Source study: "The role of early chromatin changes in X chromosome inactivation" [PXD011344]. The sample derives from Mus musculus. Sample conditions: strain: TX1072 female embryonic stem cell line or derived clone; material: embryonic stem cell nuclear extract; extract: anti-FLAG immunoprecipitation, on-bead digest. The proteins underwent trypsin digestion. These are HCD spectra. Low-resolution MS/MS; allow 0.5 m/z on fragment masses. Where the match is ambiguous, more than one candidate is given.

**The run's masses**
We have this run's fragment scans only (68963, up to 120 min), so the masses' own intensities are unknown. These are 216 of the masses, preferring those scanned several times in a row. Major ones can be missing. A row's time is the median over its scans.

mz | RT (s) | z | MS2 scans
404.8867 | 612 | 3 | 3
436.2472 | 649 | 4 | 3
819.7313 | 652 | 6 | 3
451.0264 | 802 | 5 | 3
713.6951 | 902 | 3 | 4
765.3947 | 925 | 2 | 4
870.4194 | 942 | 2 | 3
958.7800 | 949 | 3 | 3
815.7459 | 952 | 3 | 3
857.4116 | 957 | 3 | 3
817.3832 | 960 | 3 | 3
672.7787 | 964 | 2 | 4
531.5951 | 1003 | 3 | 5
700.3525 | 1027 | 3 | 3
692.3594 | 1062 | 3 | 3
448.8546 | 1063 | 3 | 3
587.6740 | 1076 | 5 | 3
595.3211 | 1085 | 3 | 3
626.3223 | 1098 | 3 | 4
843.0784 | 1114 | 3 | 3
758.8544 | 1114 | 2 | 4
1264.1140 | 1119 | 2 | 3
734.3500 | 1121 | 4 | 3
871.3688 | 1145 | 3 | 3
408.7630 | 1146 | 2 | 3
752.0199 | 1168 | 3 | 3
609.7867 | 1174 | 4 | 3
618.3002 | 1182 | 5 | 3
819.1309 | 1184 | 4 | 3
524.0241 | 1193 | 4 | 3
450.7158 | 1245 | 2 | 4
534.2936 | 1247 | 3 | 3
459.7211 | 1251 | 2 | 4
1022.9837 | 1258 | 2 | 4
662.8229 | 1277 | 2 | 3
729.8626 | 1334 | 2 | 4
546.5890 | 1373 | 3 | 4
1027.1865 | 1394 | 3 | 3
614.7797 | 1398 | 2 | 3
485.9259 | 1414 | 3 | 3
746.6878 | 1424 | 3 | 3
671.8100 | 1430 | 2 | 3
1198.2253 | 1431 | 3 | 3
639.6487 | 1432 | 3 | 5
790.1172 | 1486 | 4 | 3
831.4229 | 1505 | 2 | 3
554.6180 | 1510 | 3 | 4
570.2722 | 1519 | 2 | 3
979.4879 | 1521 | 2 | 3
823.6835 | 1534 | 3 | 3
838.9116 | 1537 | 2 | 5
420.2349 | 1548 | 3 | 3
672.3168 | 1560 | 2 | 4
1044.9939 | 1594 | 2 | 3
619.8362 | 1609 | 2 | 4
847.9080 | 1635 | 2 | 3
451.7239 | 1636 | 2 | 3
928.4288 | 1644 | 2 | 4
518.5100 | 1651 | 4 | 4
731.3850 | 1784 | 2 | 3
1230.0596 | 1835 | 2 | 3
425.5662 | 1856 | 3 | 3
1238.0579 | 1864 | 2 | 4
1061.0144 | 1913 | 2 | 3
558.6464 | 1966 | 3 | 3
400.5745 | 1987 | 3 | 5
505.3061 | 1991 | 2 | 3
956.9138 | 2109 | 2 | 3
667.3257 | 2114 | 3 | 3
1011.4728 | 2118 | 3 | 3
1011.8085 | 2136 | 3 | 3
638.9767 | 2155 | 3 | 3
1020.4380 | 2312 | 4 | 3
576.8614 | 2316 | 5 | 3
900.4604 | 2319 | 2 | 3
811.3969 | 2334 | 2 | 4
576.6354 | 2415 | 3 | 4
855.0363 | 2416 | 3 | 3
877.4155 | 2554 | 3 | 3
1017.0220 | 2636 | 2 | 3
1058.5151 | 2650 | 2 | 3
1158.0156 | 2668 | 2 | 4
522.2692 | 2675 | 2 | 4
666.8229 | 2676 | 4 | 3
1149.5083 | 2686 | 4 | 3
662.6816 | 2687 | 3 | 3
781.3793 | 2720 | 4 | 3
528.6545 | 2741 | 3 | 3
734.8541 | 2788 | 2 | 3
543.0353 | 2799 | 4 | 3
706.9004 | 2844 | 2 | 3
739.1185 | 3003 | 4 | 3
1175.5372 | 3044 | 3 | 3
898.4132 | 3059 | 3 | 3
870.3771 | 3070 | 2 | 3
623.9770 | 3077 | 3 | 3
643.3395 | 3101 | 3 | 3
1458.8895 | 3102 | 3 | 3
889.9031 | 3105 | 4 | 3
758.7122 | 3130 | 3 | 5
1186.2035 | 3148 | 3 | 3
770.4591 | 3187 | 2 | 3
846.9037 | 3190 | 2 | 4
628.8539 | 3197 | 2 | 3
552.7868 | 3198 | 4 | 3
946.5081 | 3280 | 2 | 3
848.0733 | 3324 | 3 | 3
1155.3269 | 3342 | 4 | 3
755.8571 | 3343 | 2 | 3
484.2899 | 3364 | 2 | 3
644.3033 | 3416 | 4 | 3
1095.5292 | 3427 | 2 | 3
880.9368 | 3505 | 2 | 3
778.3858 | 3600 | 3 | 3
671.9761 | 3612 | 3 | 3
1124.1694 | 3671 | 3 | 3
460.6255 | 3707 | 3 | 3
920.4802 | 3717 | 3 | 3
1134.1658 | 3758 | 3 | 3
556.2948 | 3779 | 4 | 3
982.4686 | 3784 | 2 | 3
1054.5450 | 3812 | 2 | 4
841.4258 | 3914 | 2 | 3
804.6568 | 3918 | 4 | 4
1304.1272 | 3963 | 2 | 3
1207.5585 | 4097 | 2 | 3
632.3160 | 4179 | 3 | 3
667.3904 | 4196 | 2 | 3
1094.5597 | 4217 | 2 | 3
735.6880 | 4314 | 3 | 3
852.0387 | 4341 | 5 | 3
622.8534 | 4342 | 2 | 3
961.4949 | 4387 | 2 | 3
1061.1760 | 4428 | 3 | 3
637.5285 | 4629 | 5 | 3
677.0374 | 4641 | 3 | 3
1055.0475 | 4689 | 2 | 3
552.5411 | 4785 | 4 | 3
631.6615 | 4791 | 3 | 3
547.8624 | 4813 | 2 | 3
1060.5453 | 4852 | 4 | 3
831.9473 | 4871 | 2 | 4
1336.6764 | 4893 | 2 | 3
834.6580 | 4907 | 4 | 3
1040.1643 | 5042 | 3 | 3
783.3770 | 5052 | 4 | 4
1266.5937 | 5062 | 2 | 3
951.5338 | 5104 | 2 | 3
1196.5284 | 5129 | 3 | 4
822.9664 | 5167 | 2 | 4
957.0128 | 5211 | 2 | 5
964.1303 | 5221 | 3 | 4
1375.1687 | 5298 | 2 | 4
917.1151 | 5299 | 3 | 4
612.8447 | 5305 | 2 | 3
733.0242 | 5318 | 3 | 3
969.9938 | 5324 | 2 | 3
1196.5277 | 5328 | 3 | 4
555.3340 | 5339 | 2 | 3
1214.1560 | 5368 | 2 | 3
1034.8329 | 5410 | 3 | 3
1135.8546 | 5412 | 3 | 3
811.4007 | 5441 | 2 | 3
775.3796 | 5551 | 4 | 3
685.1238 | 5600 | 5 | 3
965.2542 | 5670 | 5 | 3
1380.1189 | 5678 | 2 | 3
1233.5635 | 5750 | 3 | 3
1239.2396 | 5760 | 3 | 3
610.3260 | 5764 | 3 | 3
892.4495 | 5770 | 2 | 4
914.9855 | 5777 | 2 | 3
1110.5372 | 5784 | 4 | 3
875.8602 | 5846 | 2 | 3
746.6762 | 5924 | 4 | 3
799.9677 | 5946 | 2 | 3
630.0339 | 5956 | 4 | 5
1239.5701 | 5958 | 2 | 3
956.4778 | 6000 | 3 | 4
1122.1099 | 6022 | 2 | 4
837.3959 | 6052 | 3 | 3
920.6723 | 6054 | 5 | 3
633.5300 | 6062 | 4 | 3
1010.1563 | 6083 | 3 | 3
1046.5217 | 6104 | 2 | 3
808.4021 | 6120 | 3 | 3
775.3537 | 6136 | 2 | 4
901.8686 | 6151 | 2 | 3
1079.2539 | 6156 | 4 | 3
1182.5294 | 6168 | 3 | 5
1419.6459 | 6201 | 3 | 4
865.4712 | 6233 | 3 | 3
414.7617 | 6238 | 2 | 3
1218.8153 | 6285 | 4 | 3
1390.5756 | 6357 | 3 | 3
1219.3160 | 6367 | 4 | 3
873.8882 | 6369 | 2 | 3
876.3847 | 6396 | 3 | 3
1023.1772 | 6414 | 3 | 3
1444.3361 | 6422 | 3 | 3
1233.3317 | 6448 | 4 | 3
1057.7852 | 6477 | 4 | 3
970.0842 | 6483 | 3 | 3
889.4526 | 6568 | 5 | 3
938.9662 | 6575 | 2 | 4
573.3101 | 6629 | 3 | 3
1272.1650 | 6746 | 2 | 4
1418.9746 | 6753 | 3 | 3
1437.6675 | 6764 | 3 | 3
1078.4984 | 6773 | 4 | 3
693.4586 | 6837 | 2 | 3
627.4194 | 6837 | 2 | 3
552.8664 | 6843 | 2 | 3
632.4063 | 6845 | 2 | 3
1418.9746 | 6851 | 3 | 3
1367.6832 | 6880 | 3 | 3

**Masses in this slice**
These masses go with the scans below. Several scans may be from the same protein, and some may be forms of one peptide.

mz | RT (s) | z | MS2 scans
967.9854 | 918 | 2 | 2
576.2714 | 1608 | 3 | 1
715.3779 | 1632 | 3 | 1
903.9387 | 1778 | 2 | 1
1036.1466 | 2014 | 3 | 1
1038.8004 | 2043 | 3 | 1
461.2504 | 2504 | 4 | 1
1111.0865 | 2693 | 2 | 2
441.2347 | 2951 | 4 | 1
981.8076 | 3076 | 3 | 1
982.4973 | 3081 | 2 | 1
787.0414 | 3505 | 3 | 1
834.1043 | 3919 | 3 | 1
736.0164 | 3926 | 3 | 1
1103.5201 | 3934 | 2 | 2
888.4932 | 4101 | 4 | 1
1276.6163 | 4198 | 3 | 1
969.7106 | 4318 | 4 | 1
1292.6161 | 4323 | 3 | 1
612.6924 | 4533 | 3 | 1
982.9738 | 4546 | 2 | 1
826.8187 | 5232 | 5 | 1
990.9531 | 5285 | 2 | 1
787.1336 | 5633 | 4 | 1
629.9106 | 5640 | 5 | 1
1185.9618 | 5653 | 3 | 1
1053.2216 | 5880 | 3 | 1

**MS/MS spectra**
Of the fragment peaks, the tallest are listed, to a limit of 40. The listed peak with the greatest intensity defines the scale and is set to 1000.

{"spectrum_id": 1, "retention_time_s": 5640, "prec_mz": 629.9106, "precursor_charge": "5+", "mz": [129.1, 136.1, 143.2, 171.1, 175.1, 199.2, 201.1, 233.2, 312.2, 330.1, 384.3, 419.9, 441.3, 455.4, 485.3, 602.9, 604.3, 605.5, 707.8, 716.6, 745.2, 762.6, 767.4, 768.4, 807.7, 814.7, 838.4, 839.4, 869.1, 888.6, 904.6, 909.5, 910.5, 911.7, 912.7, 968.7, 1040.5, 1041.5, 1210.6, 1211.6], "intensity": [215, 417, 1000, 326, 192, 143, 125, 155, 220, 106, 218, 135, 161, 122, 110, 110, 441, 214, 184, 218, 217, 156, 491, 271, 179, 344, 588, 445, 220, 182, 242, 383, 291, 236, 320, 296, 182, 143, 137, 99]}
ID: GLLSELLHNCDGQLKGEVAQMAAYYEHR
How sure: 90%
Other candidates: -
From: Replication factor C subunit 3 (Rfc3, Q8R323)
Interpreted peaks:
136.1 → immonium Y
143.2 → a2
171.1 → b2
175.1 → y1
312.2 → y2
384.3 → y5++
419.9 → y6++
441.3 → y3
455.4 → y7++
604.3 → y4
605.5 → y4 isotope
767.4 → y5
768.4 → y5 isotope
807.7 → y21+++
838.4 → y6
904.6 → b17++
909.5 → y7
1040.5 → y8
1041.5 → y8 isotope
1210.6 → y21++

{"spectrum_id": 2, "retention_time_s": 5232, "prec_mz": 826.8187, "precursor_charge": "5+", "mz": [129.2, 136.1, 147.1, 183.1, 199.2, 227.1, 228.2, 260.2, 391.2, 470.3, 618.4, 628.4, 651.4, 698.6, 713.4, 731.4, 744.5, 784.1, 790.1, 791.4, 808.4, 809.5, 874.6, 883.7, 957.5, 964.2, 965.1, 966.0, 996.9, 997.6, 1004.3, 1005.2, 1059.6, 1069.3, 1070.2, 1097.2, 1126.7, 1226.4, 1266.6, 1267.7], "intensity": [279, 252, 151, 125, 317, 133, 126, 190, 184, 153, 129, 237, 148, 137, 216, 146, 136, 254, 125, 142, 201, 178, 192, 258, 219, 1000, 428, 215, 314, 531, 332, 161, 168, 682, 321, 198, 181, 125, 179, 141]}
ID: LIKNNASTDYDLSDKSINPLGGFVHYGEVTNDFIMLK isolated at M+1
How sure: 75%
Other candidates: LIKNNASTDYDLSDKSIN(deam)PLGGFVHYGEVTNDFIMLK, probability 10%
From: Large ribosomal subunit protein uL3 (Rpl3, P27659)
Interpreted peaks for the leading candidate:
129.2 → y1-H2O
136.1 → immonium Y
147.1 → y1
199.2 → a2
227.1 → b2
260.2 → y2
391.2 → y3
618.4 → b11++
651.4 → y5
713.4 → y19+++ or a7
784.1 → y13++
883.7 → b16++
957.5 → b9
964.2 → y17++
996.9 → b18++
1004.3 → y27+++
1069.3 → y19++
1226.4 → y22++
1266.6 → y11
1267.7 → y11 isotope

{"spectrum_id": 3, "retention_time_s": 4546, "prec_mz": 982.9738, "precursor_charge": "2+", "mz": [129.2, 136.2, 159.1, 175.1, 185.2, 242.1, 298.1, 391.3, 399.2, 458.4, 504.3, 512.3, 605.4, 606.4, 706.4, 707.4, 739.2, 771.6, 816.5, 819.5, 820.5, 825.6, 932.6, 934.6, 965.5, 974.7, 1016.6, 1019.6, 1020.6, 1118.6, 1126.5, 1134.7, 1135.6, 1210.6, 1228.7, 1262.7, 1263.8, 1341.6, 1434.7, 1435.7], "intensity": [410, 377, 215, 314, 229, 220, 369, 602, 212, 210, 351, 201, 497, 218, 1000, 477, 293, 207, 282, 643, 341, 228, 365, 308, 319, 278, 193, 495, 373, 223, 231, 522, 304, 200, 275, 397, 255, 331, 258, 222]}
ID: DSIGGTGDQDSLLTTLSER
How sure: 99%
Other candidates: -
From: Unconventional myosin-XVIIIa (Myo18a, A0A4Y5WWJ7)
Interpreted peaks:
175.1 → y1 or a2
185.2 → b2-H2O
298.1 → b3-H2O
391.3 → y3
504.3 → y4
605.4 → y5
606.4 → y5 isotope
706.4 → y6
707.4 → y6 isotope
816.5 → y16-H2O++
819.5 → y7
820.5 → y7 isotope
825.6 → y16++
932.6 → y8
1019.6 → y9
1020.6 → y9 isotope
1118.6 → a12
1134.7 → y10
1135.6 → y10 isotope
1262.7 → y11
1263.8 → y11 isotope
1434.7 → y13
1435.7 → y13 isotope

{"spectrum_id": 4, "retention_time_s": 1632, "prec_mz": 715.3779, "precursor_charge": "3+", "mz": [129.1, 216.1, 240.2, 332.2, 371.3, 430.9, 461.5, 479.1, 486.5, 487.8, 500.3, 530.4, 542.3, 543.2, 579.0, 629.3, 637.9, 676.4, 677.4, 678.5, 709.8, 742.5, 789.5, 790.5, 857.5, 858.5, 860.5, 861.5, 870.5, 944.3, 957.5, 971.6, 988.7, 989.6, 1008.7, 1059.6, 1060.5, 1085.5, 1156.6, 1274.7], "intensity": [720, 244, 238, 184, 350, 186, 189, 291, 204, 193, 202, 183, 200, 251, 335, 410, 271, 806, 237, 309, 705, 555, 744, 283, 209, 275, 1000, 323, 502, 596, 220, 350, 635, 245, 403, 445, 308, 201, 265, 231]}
ID: KIM(diox)PEAGTAGAQRLEPSTVR
How sure: 35%
Other candidates: -
From: Liprin-alpha 4 (Ppfia4, B8QI36), if the peptide is right
Interpreted peaks:
430.9 → b8++
530.4 → b11++
579.0 → y10++
709.8 → precursor-H2O+++
742.5 → b7-NH3
860.5 → b8
861.5 → b8 isotope
870.5 → y17++
957.5 → y8
988.7 → b10
989.6 → b10 isotope
1008.7 → y19++
1059.6 → b11
1060.5 → b11 isotope
1085.5 → y9
1156.6 → y10

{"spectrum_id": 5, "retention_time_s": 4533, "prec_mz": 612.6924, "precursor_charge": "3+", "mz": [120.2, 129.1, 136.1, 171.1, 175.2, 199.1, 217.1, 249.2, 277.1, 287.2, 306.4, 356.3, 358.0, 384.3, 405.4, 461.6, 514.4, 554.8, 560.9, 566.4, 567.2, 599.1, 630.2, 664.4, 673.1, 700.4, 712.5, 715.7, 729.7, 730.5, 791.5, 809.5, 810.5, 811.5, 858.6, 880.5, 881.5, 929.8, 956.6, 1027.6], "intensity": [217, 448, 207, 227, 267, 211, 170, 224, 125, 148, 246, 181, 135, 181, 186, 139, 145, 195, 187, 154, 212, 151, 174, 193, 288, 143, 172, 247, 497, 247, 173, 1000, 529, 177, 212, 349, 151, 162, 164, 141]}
ID: VKSPEEPLFPTPLLLR
How sure: 90%
Other candidates: -
From: [F-actin]-monooxygenase MICAL3 (Mical3, Q8CJ19)
Interpreted peaks:
120.2 → immonium F
175.2 → y1
287.2 → a3
306.4 → y5++
405.4 → y7++
514.4 → y4
712.5 → y6
791.5 → y7-H2O
809.5 → y7
810.5 → y7 isotope
880.5 → b8
881.5 → b8 isotope
956.6 → y8
1027.6 → b9

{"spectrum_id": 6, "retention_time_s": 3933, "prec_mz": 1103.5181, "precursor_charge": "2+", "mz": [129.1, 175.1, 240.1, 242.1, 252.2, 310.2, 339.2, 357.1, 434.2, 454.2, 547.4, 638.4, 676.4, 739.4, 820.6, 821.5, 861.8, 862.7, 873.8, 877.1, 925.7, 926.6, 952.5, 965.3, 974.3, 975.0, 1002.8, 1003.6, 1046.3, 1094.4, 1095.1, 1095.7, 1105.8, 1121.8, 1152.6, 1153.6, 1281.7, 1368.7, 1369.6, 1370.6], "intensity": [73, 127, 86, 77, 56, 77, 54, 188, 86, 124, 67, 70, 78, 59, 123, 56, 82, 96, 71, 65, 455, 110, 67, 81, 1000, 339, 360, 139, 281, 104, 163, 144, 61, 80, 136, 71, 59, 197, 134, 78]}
ID: DSGPPPSTVSEAEFEEIMKR
How sure: 99%
Other candidates: -
From: Cleavage and polyadenylation specificity factor subunit 7 (Cpsf7, Q8BTV2)
Interpreted peaks:
175.1 → y1
242.1 → b3-H2O
339.2 → b4-H2O
357.1 → b4
434.2 → y3
454.2 → b5
547.4 → y4
638.4 → b7
676.4 → y5
739.4 → b8
877.1 → y15++
925.7 → y16++
952.5 → y7
965.3 → y17-H2O++
974.3 → y17++
1002.8 → y18++
1046.3 → y19++
1094.4 → precursor-H2O++
1152.6 → y9
1153.6 → y9 isotope
1281.7 → y10
1368.7 → y11
1369.6 → y11 isotope

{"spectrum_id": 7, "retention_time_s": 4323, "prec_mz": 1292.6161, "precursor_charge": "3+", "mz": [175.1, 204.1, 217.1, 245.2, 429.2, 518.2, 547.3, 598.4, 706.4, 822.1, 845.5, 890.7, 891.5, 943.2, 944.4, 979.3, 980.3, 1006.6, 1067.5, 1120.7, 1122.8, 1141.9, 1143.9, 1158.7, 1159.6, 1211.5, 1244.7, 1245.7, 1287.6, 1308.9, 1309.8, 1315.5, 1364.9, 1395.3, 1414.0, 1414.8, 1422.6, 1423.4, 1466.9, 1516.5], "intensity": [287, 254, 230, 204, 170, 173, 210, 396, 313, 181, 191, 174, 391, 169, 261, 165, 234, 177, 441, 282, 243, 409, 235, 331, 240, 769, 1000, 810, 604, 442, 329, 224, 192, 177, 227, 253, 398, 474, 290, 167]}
ID: MLTTAGQAAVGSGDAHGDRSVFADAQLGNADIEMTLER
How sure: 60%
Other candidates: -
From: Plakophilin-2 (Pkp2, Q9CQ73), if the peptide is right
Interpreted peaks:
175.1 → y1
217.1 → a2
245.2 → b2
429.2 → b4-H2O
518.2 → y4 or b5
547.3 → a6
845.5 → b9
891.5 → y7
944.4 → b10
1006.6 → y8
1120.7 → y33+++ or b34+++
1143.9 → y34+++
1158.7 → b24++
1211.5 → y36+++
1308.9 → y24++
1466.9 → y28++
1516.5 → y29++

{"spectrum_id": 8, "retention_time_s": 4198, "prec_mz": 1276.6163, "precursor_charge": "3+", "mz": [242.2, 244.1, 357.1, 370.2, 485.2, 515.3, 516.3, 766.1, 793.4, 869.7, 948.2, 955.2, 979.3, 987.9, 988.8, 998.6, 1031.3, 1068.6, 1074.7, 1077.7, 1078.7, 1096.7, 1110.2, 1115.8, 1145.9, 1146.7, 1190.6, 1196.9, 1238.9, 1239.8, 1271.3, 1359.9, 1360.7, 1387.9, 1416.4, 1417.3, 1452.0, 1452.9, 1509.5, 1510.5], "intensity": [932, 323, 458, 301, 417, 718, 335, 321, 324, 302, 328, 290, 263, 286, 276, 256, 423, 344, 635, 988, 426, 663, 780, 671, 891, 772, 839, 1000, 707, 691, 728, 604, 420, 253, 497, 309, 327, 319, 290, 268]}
ID: GALQDGPTADANGLASVAASSAERSPGTSMNGLEEPSIAK
How sure: 90%
Other candidates: -
From: [F-actin]-monooxygenase MICAL3 (Mical3, Q8CJ19)
Interpreted peaks:
242.2 → b3
370.2 → b4
485.2 → b5
515.3 → y5
516.3 → y5 isotope
766.1 → y15++
793.4 → b9-H2O
979.3 → b11-H2O
987.9 → y19++
1031.3 → y20++
1074.7 → y21++
1110.2 → y22++
1145.9 → y23++
1238.9 → y25++
1416.4 → y29++
1452.0 → y30++
1509.5 → y31++

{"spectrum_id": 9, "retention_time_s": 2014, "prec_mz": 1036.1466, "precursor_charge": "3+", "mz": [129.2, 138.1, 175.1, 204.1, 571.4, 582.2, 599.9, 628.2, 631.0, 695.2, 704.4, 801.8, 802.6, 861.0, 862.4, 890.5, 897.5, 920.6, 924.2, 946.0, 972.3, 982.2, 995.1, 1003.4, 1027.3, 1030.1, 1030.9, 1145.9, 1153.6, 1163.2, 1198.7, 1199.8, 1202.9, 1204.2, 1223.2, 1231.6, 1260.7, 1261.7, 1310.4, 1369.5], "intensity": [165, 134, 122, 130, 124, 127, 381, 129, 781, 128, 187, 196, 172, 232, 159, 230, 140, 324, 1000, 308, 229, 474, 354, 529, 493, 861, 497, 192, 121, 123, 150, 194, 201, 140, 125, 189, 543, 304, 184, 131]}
ID: VGDTDGTGNLDGKKEDEDPQDGGSLASTLSK
How sure: 90%
Other candidates: -
From: G patch domain-containing protein 8 (Gpatch8, A2A6A1)
Interpreted peaks:
129.2 → a2 or y1-H2O
582.2 → y12++
628.2 → b7-H2O
631.0 → y13++
920.6 → y10
924.2 → b18++
946.0 → y28+++
972.3 → b19++
1003.4 → y19++ or y30+++
1027.3 → b11-H2O or b20-H2O++
1030.1 → precursor-H2O+++
1145.9 → y22++
1202.9 → y23++
1260.7 → y13
1261.7 → y13 isotope
1310.4 → y26++

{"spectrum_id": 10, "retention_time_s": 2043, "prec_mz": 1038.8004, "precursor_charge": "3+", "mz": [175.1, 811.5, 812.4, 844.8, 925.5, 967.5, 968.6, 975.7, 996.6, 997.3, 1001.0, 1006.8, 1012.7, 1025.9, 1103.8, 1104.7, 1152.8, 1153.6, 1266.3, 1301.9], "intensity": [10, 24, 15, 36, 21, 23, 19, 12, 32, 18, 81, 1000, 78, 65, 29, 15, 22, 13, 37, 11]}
ID: RLEISPDSS(ph)PERAHYGHSEYQYAWR
How sure: 50%
Other candidates: RLEISPDS(ph)SPERAHYGHSEYQYAWR, probability 10%; RLEISPDSSPERAHY(ph)GHSEYQYAWR, probability 10%; RLEISPDSSPERAHYGHSEYQY(ph)AWR, probability 5%
From: Plakophilin-2 (Pkp2, Q9CQ73), if the peptide is right
Interpreted peaks for the leading candidate:
175.1 → y1
811.5 → b7
812.4 → b7 isotope
967.5 → b9-H3PO4
1001.0 → b18-H3PO4++
1025.9 → y16++
1103.8 → y18-H3PO4++
1152.8 → y18++

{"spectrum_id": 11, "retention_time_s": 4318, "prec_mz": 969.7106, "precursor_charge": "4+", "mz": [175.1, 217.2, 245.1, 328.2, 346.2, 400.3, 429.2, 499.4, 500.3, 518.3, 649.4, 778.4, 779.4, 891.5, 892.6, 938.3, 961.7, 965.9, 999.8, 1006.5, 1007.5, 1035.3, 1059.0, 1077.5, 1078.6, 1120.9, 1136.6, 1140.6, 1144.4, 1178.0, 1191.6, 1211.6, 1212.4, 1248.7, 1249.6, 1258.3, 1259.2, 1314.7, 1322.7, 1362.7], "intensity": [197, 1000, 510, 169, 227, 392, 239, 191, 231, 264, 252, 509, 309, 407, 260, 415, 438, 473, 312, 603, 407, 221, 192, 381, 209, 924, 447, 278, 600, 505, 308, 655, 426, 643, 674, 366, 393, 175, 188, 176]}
ID: MLTTAGQAAVGSGDAHGDRSVFADAQLGNADIEMTLER
How sure: 90%
Other candidates: -
From: Plakophilin-2 (Pkp2, Q9CQ73)
Interpreted peaks:
175.1 → y1
217.2 → a2
245.1 → b2
328.2 → b3-H2O
346.2 → b3
429.2 → b4-H2O
500.3 → b5-H2O or y4-H2O
518.3 → y4 or b5
649.4 → y5
778.4 → y6
779.4 → y6 isotope
891.5 → y7
892.6 → y7 isotope
1006.5 → y8
1007.5 → y8 isotope
1077.5 → y9
1078.6 → y9 isotope
1178.0 → y35+++
1191.6 → y10
1211.6 → y36+++
1248.7 → y11
1258.3 → b26++
1314.7 → b27++

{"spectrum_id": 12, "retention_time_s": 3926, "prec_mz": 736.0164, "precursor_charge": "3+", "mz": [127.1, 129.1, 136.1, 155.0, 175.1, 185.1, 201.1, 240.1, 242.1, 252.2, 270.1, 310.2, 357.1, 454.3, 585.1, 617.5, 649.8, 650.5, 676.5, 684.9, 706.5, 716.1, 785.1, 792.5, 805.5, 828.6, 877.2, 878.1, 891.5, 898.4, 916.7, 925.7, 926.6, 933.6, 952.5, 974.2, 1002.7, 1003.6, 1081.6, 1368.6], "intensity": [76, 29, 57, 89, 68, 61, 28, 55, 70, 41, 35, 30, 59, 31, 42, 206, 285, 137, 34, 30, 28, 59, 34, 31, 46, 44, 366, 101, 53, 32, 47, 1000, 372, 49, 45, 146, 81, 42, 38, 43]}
The same neutral mass as scan 6, in a different charge state and at about the same time. The peaks in common include scan 6's b4, y5, y7, y11, y15++, y16++, y17++ and y18++.
ID: DSGPPPSTVSEAEFEEIMKR
How sure: 99%
Other candidates: -
From: Cleavage and polyadenylation specificity factor subunit 7 (Cpsf7, Q8BTV2)
Interpreted peaks:
185.1 → b2-H2O
242.1 → b3-H2O
357.1 → b4
617.5 → y16+++
649.8 → y17+++
676.5 → y5
684.9 → y11++
785.1 → y13++
805.5 → y6
828.6 → y14++
877.2 → y15++
925.7 → y16++
952.5 → y7
974.2 → y17++
1002.7 → y18++
1081.6 → y8
1368.6 → y11

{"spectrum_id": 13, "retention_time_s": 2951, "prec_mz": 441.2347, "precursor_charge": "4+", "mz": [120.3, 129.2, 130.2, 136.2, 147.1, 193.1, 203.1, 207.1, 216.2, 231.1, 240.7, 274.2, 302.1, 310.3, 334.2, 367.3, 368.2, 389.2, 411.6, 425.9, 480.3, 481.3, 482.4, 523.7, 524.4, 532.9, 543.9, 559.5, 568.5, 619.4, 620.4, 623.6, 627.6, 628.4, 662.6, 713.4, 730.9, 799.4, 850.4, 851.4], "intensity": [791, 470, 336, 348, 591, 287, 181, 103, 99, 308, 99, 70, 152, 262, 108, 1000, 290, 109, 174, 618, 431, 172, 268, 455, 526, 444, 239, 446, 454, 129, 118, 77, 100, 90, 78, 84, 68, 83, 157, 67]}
ID: DDASKPVHLTAFLGYK
How sure: 99%
Other candidates: -
From: Large ribosomal subunit protein uL3 (Rpl3, P27659)
Interpreted peaks:
120.3 → immonium F
129.2 → y1-H2O
136.2 → immonium Y
147.1 → y1
203.1 → a2
231.1 → b2
240.7 → y4++
274.2 → a3
302.1 → b3
310.3 → y2
367.3 → y3
368.2 → y3 isotope
389.2 → b4
425.9 → b8++
480.3 → y4
481.3 → y4 isotope
482.4 → b9++
532.9 → b10++
559.5 → b11-H2O++
568.5 → b11++
623.6 → y11++
713.4 → b7
730.9 → y13++
799.4 → y7
850.4 → b8
851.4 → b8 isotope

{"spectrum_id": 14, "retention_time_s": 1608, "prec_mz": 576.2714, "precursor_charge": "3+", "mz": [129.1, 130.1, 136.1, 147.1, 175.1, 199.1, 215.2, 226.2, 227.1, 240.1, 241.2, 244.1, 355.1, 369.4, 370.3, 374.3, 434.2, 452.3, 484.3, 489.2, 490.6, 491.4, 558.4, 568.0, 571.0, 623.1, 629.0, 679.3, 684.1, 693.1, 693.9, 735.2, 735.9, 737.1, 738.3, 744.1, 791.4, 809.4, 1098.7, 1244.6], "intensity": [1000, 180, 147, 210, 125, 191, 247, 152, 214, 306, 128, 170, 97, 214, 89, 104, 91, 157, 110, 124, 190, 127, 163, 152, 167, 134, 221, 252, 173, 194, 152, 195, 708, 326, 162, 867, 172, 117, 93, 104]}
ID: KEPEFDDEPKFMSK
How sure: 90%
Other candidates: -
From: Thyroid hormone receptor-associated protein 3 (Thrap3, Q569Z6)
Interpreted peaks:
129.1 → y1-H2O
147.1 → y1
240.1 → b2-H2O
355.1 → b3
369.4 → y6++
484.3 → b4
735.2 → y12++

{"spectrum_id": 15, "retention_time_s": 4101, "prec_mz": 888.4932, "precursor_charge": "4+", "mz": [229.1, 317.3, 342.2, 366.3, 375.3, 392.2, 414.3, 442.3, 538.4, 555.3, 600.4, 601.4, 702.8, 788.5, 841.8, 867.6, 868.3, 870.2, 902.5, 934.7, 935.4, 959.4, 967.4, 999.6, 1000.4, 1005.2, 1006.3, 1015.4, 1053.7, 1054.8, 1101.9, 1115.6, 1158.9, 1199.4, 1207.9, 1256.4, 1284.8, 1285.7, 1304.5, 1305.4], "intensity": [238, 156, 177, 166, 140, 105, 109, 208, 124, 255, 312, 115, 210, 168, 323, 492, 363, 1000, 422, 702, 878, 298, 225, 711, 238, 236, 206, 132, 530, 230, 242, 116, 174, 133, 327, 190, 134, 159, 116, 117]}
ID: VNPMIPPPPPPPPLPPPQHITGPKPLQDPEVQK isolated at M+1
How sure: 45%
Other candidates: VNPMIPPPPPPPPLPPPQHITGPKPLQDPEVQ(deam)K, probability 25%; VNPMIPPPPPPPPLPPPQHITGPKPLQ(deam)DPEVQK, probability 10%
From: Rho guanine nucleotide exchange factor 11 (Arhgef11, Q68FM7), if the peptide is right
Interpreted peaks for the leading candidate:
375.3 → b7++
414.3 → a4
442.3 → b4
538.4 → b5-NH3
555.3 → b5
600.4 → y5
601.4 → y5 isotope
868.3 → b17++
870.2 → y24+++
902.5 → y25+++
934.7 → y26+++
999.6 → y28+++
1005.2 → y18++
1053.7 → y9 or y19++
1158.9 → y21++
1304.5 → y24++

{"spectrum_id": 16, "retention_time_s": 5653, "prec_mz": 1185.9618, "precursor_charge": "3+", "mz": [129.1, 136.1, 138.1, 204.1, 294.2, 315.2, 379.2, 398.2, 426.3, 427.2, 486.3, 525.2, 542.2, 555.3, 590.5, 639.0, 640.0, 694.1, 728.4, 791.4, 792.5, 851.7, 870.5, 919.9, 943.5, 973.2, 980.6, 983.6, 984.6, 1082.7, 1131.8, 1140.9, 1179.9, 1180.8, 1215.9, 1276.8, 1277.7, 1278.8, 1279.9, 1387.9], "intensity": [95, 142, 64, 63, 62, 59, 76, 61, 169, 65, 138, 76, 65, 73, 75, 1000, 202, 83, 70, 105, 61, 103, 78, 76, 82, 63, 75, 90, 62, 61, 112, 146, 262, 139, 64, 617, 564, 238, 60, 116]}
ID: QSYYLQTQDPIKLFEPSLQPPVIQQQPLEK
How sure: 90%
Other candidates: -
From: Nonsense-mediated mRNA decay factor SMG7 (Smg7, Q5RJH6)
Interpreted peaks:
129.1 → y1-H2O
136.1 → immonium Y
379.2 → b3
486.3 → y4
525.2 → b4-NH3
542.2 → b4
590.5 → y10++
639.0 → y11++
851.7 → y15++
870.5 → y7
980.6 → y17-H2O++
983.6 → y8
984.6 → y8 isotope
1082.7 → y9
1131.8 → b19-H2O++
1140.9 → b19++
1276.8 → y11
1277.7 → y11 isotope

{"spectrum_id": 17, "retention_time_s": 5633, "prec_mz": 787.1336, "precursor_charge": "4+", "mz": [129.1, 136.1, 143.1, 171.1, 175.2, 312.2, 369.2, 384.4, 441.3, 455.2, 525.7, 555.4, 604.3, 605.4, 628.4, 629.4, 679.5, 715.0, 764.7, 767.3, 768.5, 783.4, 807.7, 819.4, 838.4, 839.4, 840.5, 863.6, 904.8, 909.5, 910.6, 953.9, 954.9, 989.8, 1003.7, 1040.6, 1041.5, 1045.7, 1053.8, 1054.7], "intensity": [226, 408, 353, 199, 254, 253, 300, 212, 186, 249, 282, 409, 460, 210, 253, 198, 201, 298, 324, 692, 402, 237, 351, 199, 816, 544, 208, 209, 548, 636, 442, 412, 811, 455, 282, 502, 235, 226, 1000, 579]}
The same neutral mass as scan 1, at another charge and at about the same time. Shared peaks include that scan's y4, y5, y5++, y6, y7, y7++, y8 and y21+++.
ID: GLLSELLHNCDGQLKGEVAQMAAYYEHR
How sure: 99%
Other candidates: -
From: Replication factor C subunit 3 (Rfc3, Q8R323)
Interpreted peaks:
136.1 → immonium Y
143.1 → a2
171.1 → b2
175.2 → y1
312.2 → y2
384.4 → y5++
441.3 → y3
455.2 → y7++
604.3 → y4
605.4 → y4 isotope
767.3 → y5
768.5 → y5 isotope
807.7 → y21+++
838.4 → y6
839.4 → y6 isotope
863.6 → b8
904.8 → b17++
909.5 → y7
910.6 → y7 isotope
953.9 → b18++
954.9 → y25+++
989.8 → b19++
1040.6 → y8
1041.5 → y8 isotope
1053.8 → b20++

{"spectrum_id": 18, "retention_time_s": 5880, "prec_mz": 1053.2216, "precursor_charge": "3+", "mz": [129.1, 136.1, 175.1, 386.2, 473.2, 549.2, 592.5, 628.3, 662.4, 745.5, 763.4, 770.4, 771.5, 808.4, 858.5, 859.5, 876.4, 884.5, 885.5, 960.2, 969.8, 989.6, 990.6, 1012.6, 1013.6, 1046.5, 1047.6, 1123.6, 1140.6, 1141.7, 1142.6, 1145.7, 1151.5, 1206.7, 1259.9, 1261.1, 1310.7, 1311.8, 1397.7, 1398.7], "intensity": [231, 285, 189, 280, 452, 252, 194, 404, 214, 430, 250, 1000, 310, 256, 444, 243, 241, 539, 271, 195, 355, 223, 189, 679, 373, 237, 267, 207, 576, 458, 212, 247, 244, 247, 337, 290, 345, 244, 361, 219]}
ID: SGAYVALTLLGSSPSSIGVSGLQQNPSLSGGPR
How sure: 99%
Other candidates: -
From: Rho guanine nucleotide exchange factor 11 (Arhgef11, Q68FM7)
Interpreted peaks:
136.1 → immonium Y
175.1 → y1
386.2 → y4
473.2 → y5
549.2 → b6
662.4 → b7
745.5 → b8-H2O
763.4 → b8
770.4 → y8
771.5 → y8 isotope
858.5 → b9-H2O
859.5 → b9-H2O isotope
876.4 → b9
884.5 → y9
885.5 → y9 isotope
969.8 → y20++
989.6 → b10
1012.6 → y10
1013.6 → y10 isotope
1046.5 → b11
1123.6 → y11-NH3
1140.6 → y11
1310.7 → y13
1311.8 → y13 isotope
1397.7 → y14
1398.7 → y14 isotope

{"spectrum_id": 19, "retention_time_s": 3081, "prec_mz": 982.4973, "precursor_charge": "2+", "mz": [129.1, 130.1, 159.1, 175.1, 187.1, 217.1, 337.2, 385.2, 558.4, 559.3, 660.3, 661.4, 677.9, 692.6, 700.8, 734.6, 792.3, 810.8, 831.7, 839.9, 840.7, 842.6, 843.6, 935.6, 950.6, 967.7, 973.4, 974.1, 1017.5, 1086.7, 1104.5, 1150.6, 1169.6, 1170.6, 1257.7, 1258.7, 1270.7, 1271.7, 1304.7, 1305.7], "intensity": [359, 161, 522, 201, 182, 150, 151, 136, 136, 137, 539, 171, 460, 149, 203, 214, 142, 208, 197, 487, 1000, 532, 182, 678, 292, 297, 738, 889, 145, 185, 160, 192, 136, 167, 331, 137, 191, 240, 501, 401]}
ID: STSRLDSLSSAISPSWNR
How sure: 90%
Other candidates: -
From: Unconventional myosin-XVIIIa (Myo18a, A0A4Y5WWJ7)
Interpreted peaks:
159.1 → immonium W
175.1 → y1
660.3 → b6
661.4 → b6 isotope
973.4 → precursor-H2O++
1017.5 → y9
1086.7 → y10-H2O
1104.5 → y10
1304.7 → y12

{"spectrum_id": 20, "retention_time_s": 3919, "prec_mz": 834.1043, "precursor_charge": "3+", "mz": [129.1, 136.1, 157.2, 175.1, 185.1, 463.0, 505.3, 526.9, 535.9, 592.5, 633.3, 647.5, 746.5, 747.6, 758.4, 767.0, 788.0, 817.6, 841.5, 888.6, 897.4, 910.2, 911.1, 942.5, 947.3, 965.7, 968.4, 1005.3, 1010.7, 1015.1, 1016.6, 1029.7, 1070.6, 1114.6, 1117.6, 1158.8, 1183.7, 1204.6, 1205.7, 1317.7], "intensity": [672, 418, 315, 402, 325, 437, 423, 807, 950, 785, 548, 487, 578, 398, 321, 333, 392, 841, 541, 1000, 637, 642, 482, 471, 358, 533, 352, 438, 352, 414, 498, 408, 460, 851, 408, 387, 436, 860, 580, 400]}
ID: QQREEAVTQLISTQAALQQAMR
How sure: 99%
Other candidates: -
From: TEX13 family member D (Tex13d, A0A0G2JGA3)
Interpreted peaks:
157.2 → y1-H2O
175.1 → y1
505.3 → y4
535.9 → b9++
592.5 → b10++
633.3 → y5
746.5 → y6
817.6 → y7
841.5 → b7
888.6 → y8
942.5 → b8
1016.6 → y9
1070.6 → b9
1117.6 → y10
1183.7 → b10
1204.6 → y11
1205.7 → y11 isotope
1317.7 → y12

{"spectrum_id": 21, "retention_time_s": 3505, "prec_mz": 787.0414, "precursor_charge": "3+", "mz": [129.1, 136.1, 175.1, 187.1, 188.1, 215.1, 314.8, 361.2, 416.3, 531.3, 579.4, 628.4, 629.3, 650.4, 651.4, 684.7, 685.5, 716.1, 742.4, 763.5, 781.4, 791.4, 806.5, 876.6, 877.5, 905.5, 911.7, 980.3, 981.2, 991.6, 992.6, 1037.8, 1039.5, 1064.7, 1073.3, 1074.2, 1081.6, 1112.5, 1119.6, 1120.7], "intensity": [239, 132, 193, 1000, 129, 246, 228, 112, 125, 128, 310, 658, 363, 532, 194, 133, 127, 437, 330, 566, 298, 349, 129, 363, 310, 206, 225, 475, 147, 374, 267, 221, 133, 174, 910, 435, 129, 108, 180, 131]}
ID: unidentified

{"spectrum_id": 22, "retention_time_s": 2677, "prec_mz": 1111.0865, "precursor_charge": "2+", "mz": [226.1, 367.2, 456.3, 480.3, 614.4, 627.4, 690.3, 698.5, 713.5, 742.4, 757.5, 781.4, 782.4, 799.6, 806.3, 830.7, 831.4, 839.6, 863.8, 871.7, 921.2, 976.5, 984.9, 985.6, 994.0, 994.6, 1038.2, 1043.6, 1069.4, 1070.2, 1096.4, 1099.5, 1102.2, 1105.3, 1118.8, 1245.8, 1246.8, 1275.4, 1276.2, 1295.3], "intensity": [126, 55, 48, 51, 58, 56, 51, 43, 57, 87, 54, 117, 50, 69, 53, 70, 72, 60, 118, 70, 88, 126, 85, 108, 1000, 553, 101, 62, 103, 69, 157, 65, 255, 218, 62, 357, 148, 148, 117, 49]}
Compared with scan 13, this peptide measures about 459.25 Da heavier. The peaks in common include scan 13's y3, y4 and y7. Moved by the same mass: scan 13's b2 to 690.3 (b6 here).
ID: SFPKDDASKPVHLTAFLGYK
How sure: 90%
Other candidates: -
From: Large ribosomal subunit protein uL3 (Rpl3, P27659)
Interpreted peaks:
367.2 → y3
480.3 → y4
627.4 → y5
690.3 → b6
698.5 → y6
757.5 → y14-H2O++
781.4 → y7-H2O
799.6 → y7
831.4 → b8-NH3
871.7 → b16++
976.5 → b9
994.0 → y18++
1038.2 → b19++
1102.2 → precursor-H2O++
1245.8 → y11
1246.8 → y11 isotope

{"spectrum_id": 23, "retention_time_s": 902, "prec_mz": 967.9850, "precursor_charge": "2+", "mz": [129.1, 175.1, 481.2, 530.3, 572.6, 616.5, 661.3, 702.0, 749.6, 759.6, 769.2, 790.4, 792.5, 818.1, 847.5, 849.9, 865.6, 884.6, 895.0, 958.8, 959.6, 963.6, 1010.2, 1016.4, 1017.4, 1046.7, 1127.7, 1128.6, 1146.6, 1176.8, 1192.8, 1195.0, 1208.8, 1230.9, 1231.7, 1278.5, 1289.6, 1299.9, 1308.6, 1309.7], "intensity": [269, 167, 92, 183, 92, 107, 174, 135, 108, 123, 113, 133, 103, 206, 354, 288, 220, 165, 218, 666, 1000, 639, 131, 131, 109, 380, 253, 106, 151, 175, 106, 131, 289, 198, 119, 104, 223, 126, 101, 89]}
ID: KLKEQYQDLQMPEER
How sure: 99%
Other candidates: -
From: Plakophilin-2 (Pkp2, Q9CQ73)
Interpreted peaks:
175.1 → y1
481.2 → b4-H2O
530.3 → y4
661.3 → y5
790.4 → b6
847.5 → y13++
895.0 → y14-H2O++
958.8 → precursor-H2O++
1146.6 → b9
1308.6 → y10
1309.7 → y10 isotope

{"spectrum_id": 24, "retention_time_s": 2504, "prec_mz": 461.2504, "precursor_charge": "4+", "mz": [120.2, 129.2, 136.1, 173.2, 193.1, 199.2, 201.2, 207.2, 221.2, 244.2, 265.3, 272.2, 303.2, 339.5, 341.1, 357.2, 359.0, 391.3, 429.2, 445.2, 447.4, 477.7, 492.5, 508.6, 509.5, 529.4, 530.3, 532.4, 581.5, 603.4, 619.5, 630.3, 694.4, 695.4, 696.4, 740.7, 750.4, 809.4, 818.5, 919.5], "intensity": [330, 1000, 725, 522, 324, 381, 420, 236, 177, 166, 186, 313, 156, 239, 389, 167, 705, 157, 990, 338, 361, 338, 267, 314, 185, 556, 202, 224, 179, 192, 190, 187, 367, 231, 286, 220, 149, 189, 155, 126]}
ID: QDLKLDIPTGMTPERK
How sure: 99%
Other candidates: -
From: Kinesin-like protein KIF11 (Kif11, Q6P9P6)
Interpreted peaks:
129.2 → y1-H2O
244.2 → b2
265.3 → y4++
303.2 → y2
357.2 → b3
508.6 → y9++
529.4 → y4
530.3 → y4 isotope
532.4 → b10-H2O++
581.5 → b5-NH3
630.3 → y5
696.4 → b6-NH3
809.4 → b7-NH3
818.5 → y7
919.5 → y8

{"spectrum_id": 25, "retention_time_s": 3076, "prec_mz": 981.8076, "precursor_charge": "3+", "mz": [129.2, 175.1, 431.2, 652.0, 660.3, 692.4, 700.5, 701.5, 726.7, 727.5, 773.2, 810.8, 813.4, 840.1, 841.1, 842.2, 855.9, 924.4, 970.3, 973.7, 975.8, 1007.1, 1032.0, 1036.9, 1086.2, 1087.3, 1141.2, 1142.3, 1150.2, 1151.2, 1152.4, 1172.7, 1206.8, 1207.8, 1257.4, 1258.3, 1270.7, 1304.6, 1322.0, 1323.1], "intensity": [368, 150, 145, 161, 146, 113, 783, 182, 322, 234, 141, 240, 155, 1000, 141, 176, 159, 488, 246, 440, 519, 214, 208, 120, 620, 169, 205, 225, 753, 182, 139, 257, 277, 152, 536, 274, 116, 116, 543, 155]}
ID: (ac)-MKETIQGTGSWGPEPPGPGTTYSNPRR
How sure: 99%
Other candidates: -
From: Sentrin-specific protease 3 (Senp3, Q9EP97)
Interpreted peaks:
175.1 → y1
431.2 → b3
652.0 → y12++
660.3 → b12++
700.5 → y13++
773.2 → b14++ or b6
813.4 → y15++ or b7-NH3
842.2 → y16++
924.4 → y26+++
970.3 → b9-H2O or y18-NH3++
1007.1 → y19++
1086.2 → y21++
1141.2 → y22-H2O++
1150.2 → y22++
1206.8 → y23++
1257.4 → y24++
1322.0 → y25++

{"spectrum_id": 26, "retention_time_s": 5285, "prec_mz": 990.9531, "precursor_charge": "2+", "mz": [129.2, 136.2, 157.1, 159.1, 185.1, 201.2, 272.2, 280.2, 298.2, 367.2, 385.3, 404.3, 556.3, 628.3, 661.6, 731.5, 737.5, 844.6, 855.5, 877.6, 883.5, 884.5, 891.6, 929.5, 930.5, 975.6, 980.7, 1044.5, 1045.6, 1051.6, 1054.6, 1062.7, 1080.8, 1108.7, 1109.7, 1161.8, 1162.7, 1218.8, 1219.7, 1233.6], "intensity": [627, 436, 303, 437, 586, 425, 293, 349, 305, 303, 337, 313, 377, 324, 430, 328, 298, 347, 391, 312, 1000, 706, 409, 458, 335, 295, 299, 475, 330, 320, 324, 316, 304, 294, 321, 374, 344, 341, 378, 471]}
ID: AEPSISYSCNPLYFDFK
How sure: 90%
Other candidates: -
From: G patch domain-containing protein 8 (Gpatch8, A2A6A1)
Interpreted peaks:
129.2 → y1-H2O
136.2 → immonium Y
201.2 → b2
280.2 → b3-H2O
298.2 → b3
367.2 → b4-H2O
385.3 → b4
556.3 → y4
929.5 → y7
930.5 → y7 isotope
1233.6 → y10

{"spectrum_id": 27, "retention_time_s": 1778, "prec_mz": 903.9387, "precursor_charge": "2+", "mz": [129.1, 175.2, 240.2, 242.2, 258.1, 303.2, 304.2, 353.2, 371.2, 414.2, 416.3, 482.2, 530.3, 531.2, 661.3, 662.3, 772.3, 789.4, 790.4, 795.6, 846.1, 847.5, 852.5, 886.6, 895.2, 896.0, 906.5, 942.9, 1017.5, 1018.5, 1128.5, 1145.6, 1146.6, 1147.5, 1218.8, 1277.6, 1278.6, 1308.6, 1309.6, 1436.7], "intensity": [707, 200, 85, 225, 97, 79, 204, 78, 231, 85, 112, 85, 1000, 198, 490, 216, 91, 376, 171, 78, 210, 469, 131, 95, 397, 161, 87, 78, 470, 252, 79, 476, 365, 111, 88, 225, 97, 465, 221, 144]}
Against scan 23, this peptide measures about 128.09 Da lighter. Shared peaks include scan 23's y1, y4, y5, y10 and y13++. Moved by the same mass: that scan's b6 to 662.3 (b5 here).
ID: LKEQYQDLQMPEER
How sure: 99%
Other candidates: -
From: Plakophilin-2 (Pkp2, Q9CQ73)
Interpreted peaks:
175.2 → y1
242.2 → b2
304.2 → y2
353.2 → b3-H2O
371.2 → b3
482.2 → b4-NH3
530.3 → y4
531.2 → y4 isotope
661.3 → y5
662.3 → b5
772.3 → y6-NH3 or b6-H2O
789.4 → y6
790.4 → b6
847.5 → y13++
895.2 → precursor-H2O++
1017.5 → y8
1145.6 → y9
1277.6 → b10
1278.6 → b10 isotope
1308.6 → y10
1309.6 → y10 isotope
1436.7 → y11

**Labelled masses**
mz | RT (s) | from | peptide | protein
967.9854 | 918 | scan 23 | KLKEQYQDLQMPEER | Pkp2
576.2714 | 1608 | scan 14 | KEPEFDDEPKFMSK | Thrap3
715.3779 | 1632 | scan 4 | KIM(diox)PEAGTAGAQRLEPSTVR (only a guess) | Ppfia4, if the peptide is right
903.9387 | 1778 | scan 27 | LKEQYQDLQMPEER | Pkp2
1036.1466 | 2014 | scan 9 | VGDTDGTGNLDGKKEDEDPQDGGSLASTLSK | Gpatch8
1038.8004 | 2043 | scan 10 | RLEISPDSS(ph)PERAHYGHSEYQYAWR (only a guess) | Pkp2, if the peptide is right
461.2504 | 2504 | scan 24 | QDLKLDIPTGMTPERK | Kif11
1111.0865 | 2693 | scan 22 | SFPKDDASKPVHLTAFLGYK | Rpl3
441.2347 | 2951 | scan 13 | DDASKPVHLTAFLGYK | Rpl3
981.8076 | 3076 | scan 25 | (ac)-MKETIQGTGSWGPEPPGPGTTYSNPRR | Senp3
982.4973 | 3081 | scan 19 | STSRLDSLSSAISPSWNR | Myo18a
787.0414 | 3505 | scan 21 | unassigned | -
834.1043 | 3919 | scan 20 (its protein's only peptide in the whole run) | QQREEAVTQLISTQAALQQAMR | Tex13d (rests on one peptide)
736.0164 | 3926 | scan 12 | DSGPPPSTVSEAEFEEIMKR | Cpsf7
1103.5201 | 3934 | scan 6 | DSGPPPSTVSEAEFEEIMKR | Cpsf7
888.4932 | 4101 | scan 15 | VNPMIPPPPPPPPLPPPQHITGPKPLQDPEVQK isolated at M+1 (only a guess) | Arhgef11, if the peptide is right
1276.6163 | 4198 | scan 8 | GALQDGPTADANGLASVAASSAERSPGTSMNGLEEPSIAK | Mical3
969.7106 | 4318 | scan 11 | MLTTAGQAAVGSGDAHGDRSVFADAQLGNADIEMTLER | Pkp2
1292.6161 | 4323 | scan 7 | MLTTAGQAAVGSGDAHGDRSVFADAQLGNADIEMTLER (uncertain) | Pkp2, if the peptide is right
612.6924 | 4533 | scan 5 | VKSPEEPLFPTPLLLR | Mical3
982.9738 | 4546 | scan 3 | DSIGGTGDQDSLLTTLSER | Myo18a
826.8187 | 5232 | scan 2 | LIKNNASTDYDLSDKSINPLGGFVHYGEVTNDFIMLK isolated at M+1 (uncertain) | Rpl3
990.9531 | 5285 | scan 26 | AEPSISYSCNPLYFDFK | Gpatch8
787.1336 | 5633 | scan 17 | GLLSELLHNCDGQLKGEVAQMAAYYEHR | Rfc3
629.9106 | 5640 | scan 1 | GLLSELLHNCDGQLKGEVAQMAAYYEHR | Rfc3
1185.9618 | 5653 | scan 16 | QSYYLQTQDPIKLFEPSLQPPVIQQQPLEK | Smg7
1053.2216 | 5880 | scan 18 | SGAYVALTLLGSSPSSIGVSGLQQNPSLSGGPR | Arhgef11

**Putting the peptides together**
- Scans 2, 13 and 22: 3 peptides of Large ribosomal subunit protein uL3 (Rpl3, P27659). These scans cover residues 31-50 and 298-334 of its 403 residues.
- Scans 3 and 19: 2 peptides of Unconventional myosin-XVIIIa (Myo18a, A0A4Y5WWJ7). These scans cover residues 2008-2026 and 2125-2142 of its 2409 residues.
- Scans 5 and 8: 2 peptides of [F-actin]-monooxygenase MICAL3 (Mical3, Q8CJ19). These scans cover residues 843-882 and 1185-1200 of its 1993 residues.
- Scans 9 and 26: 2 peptides of G patch domain-containing protein 8 (Gpatch8, A2A6A1). These scans cover residues 346-376 and 557-573 of its 1505 residues.
- Scans 11, 23 and 27: 3 peptides of Plakophilin-2 (Pkp2, Q9CQ73). These scans cover residues 276-313 and 568-582 of its 795 residues. Scans 7 and 10 may belong here too.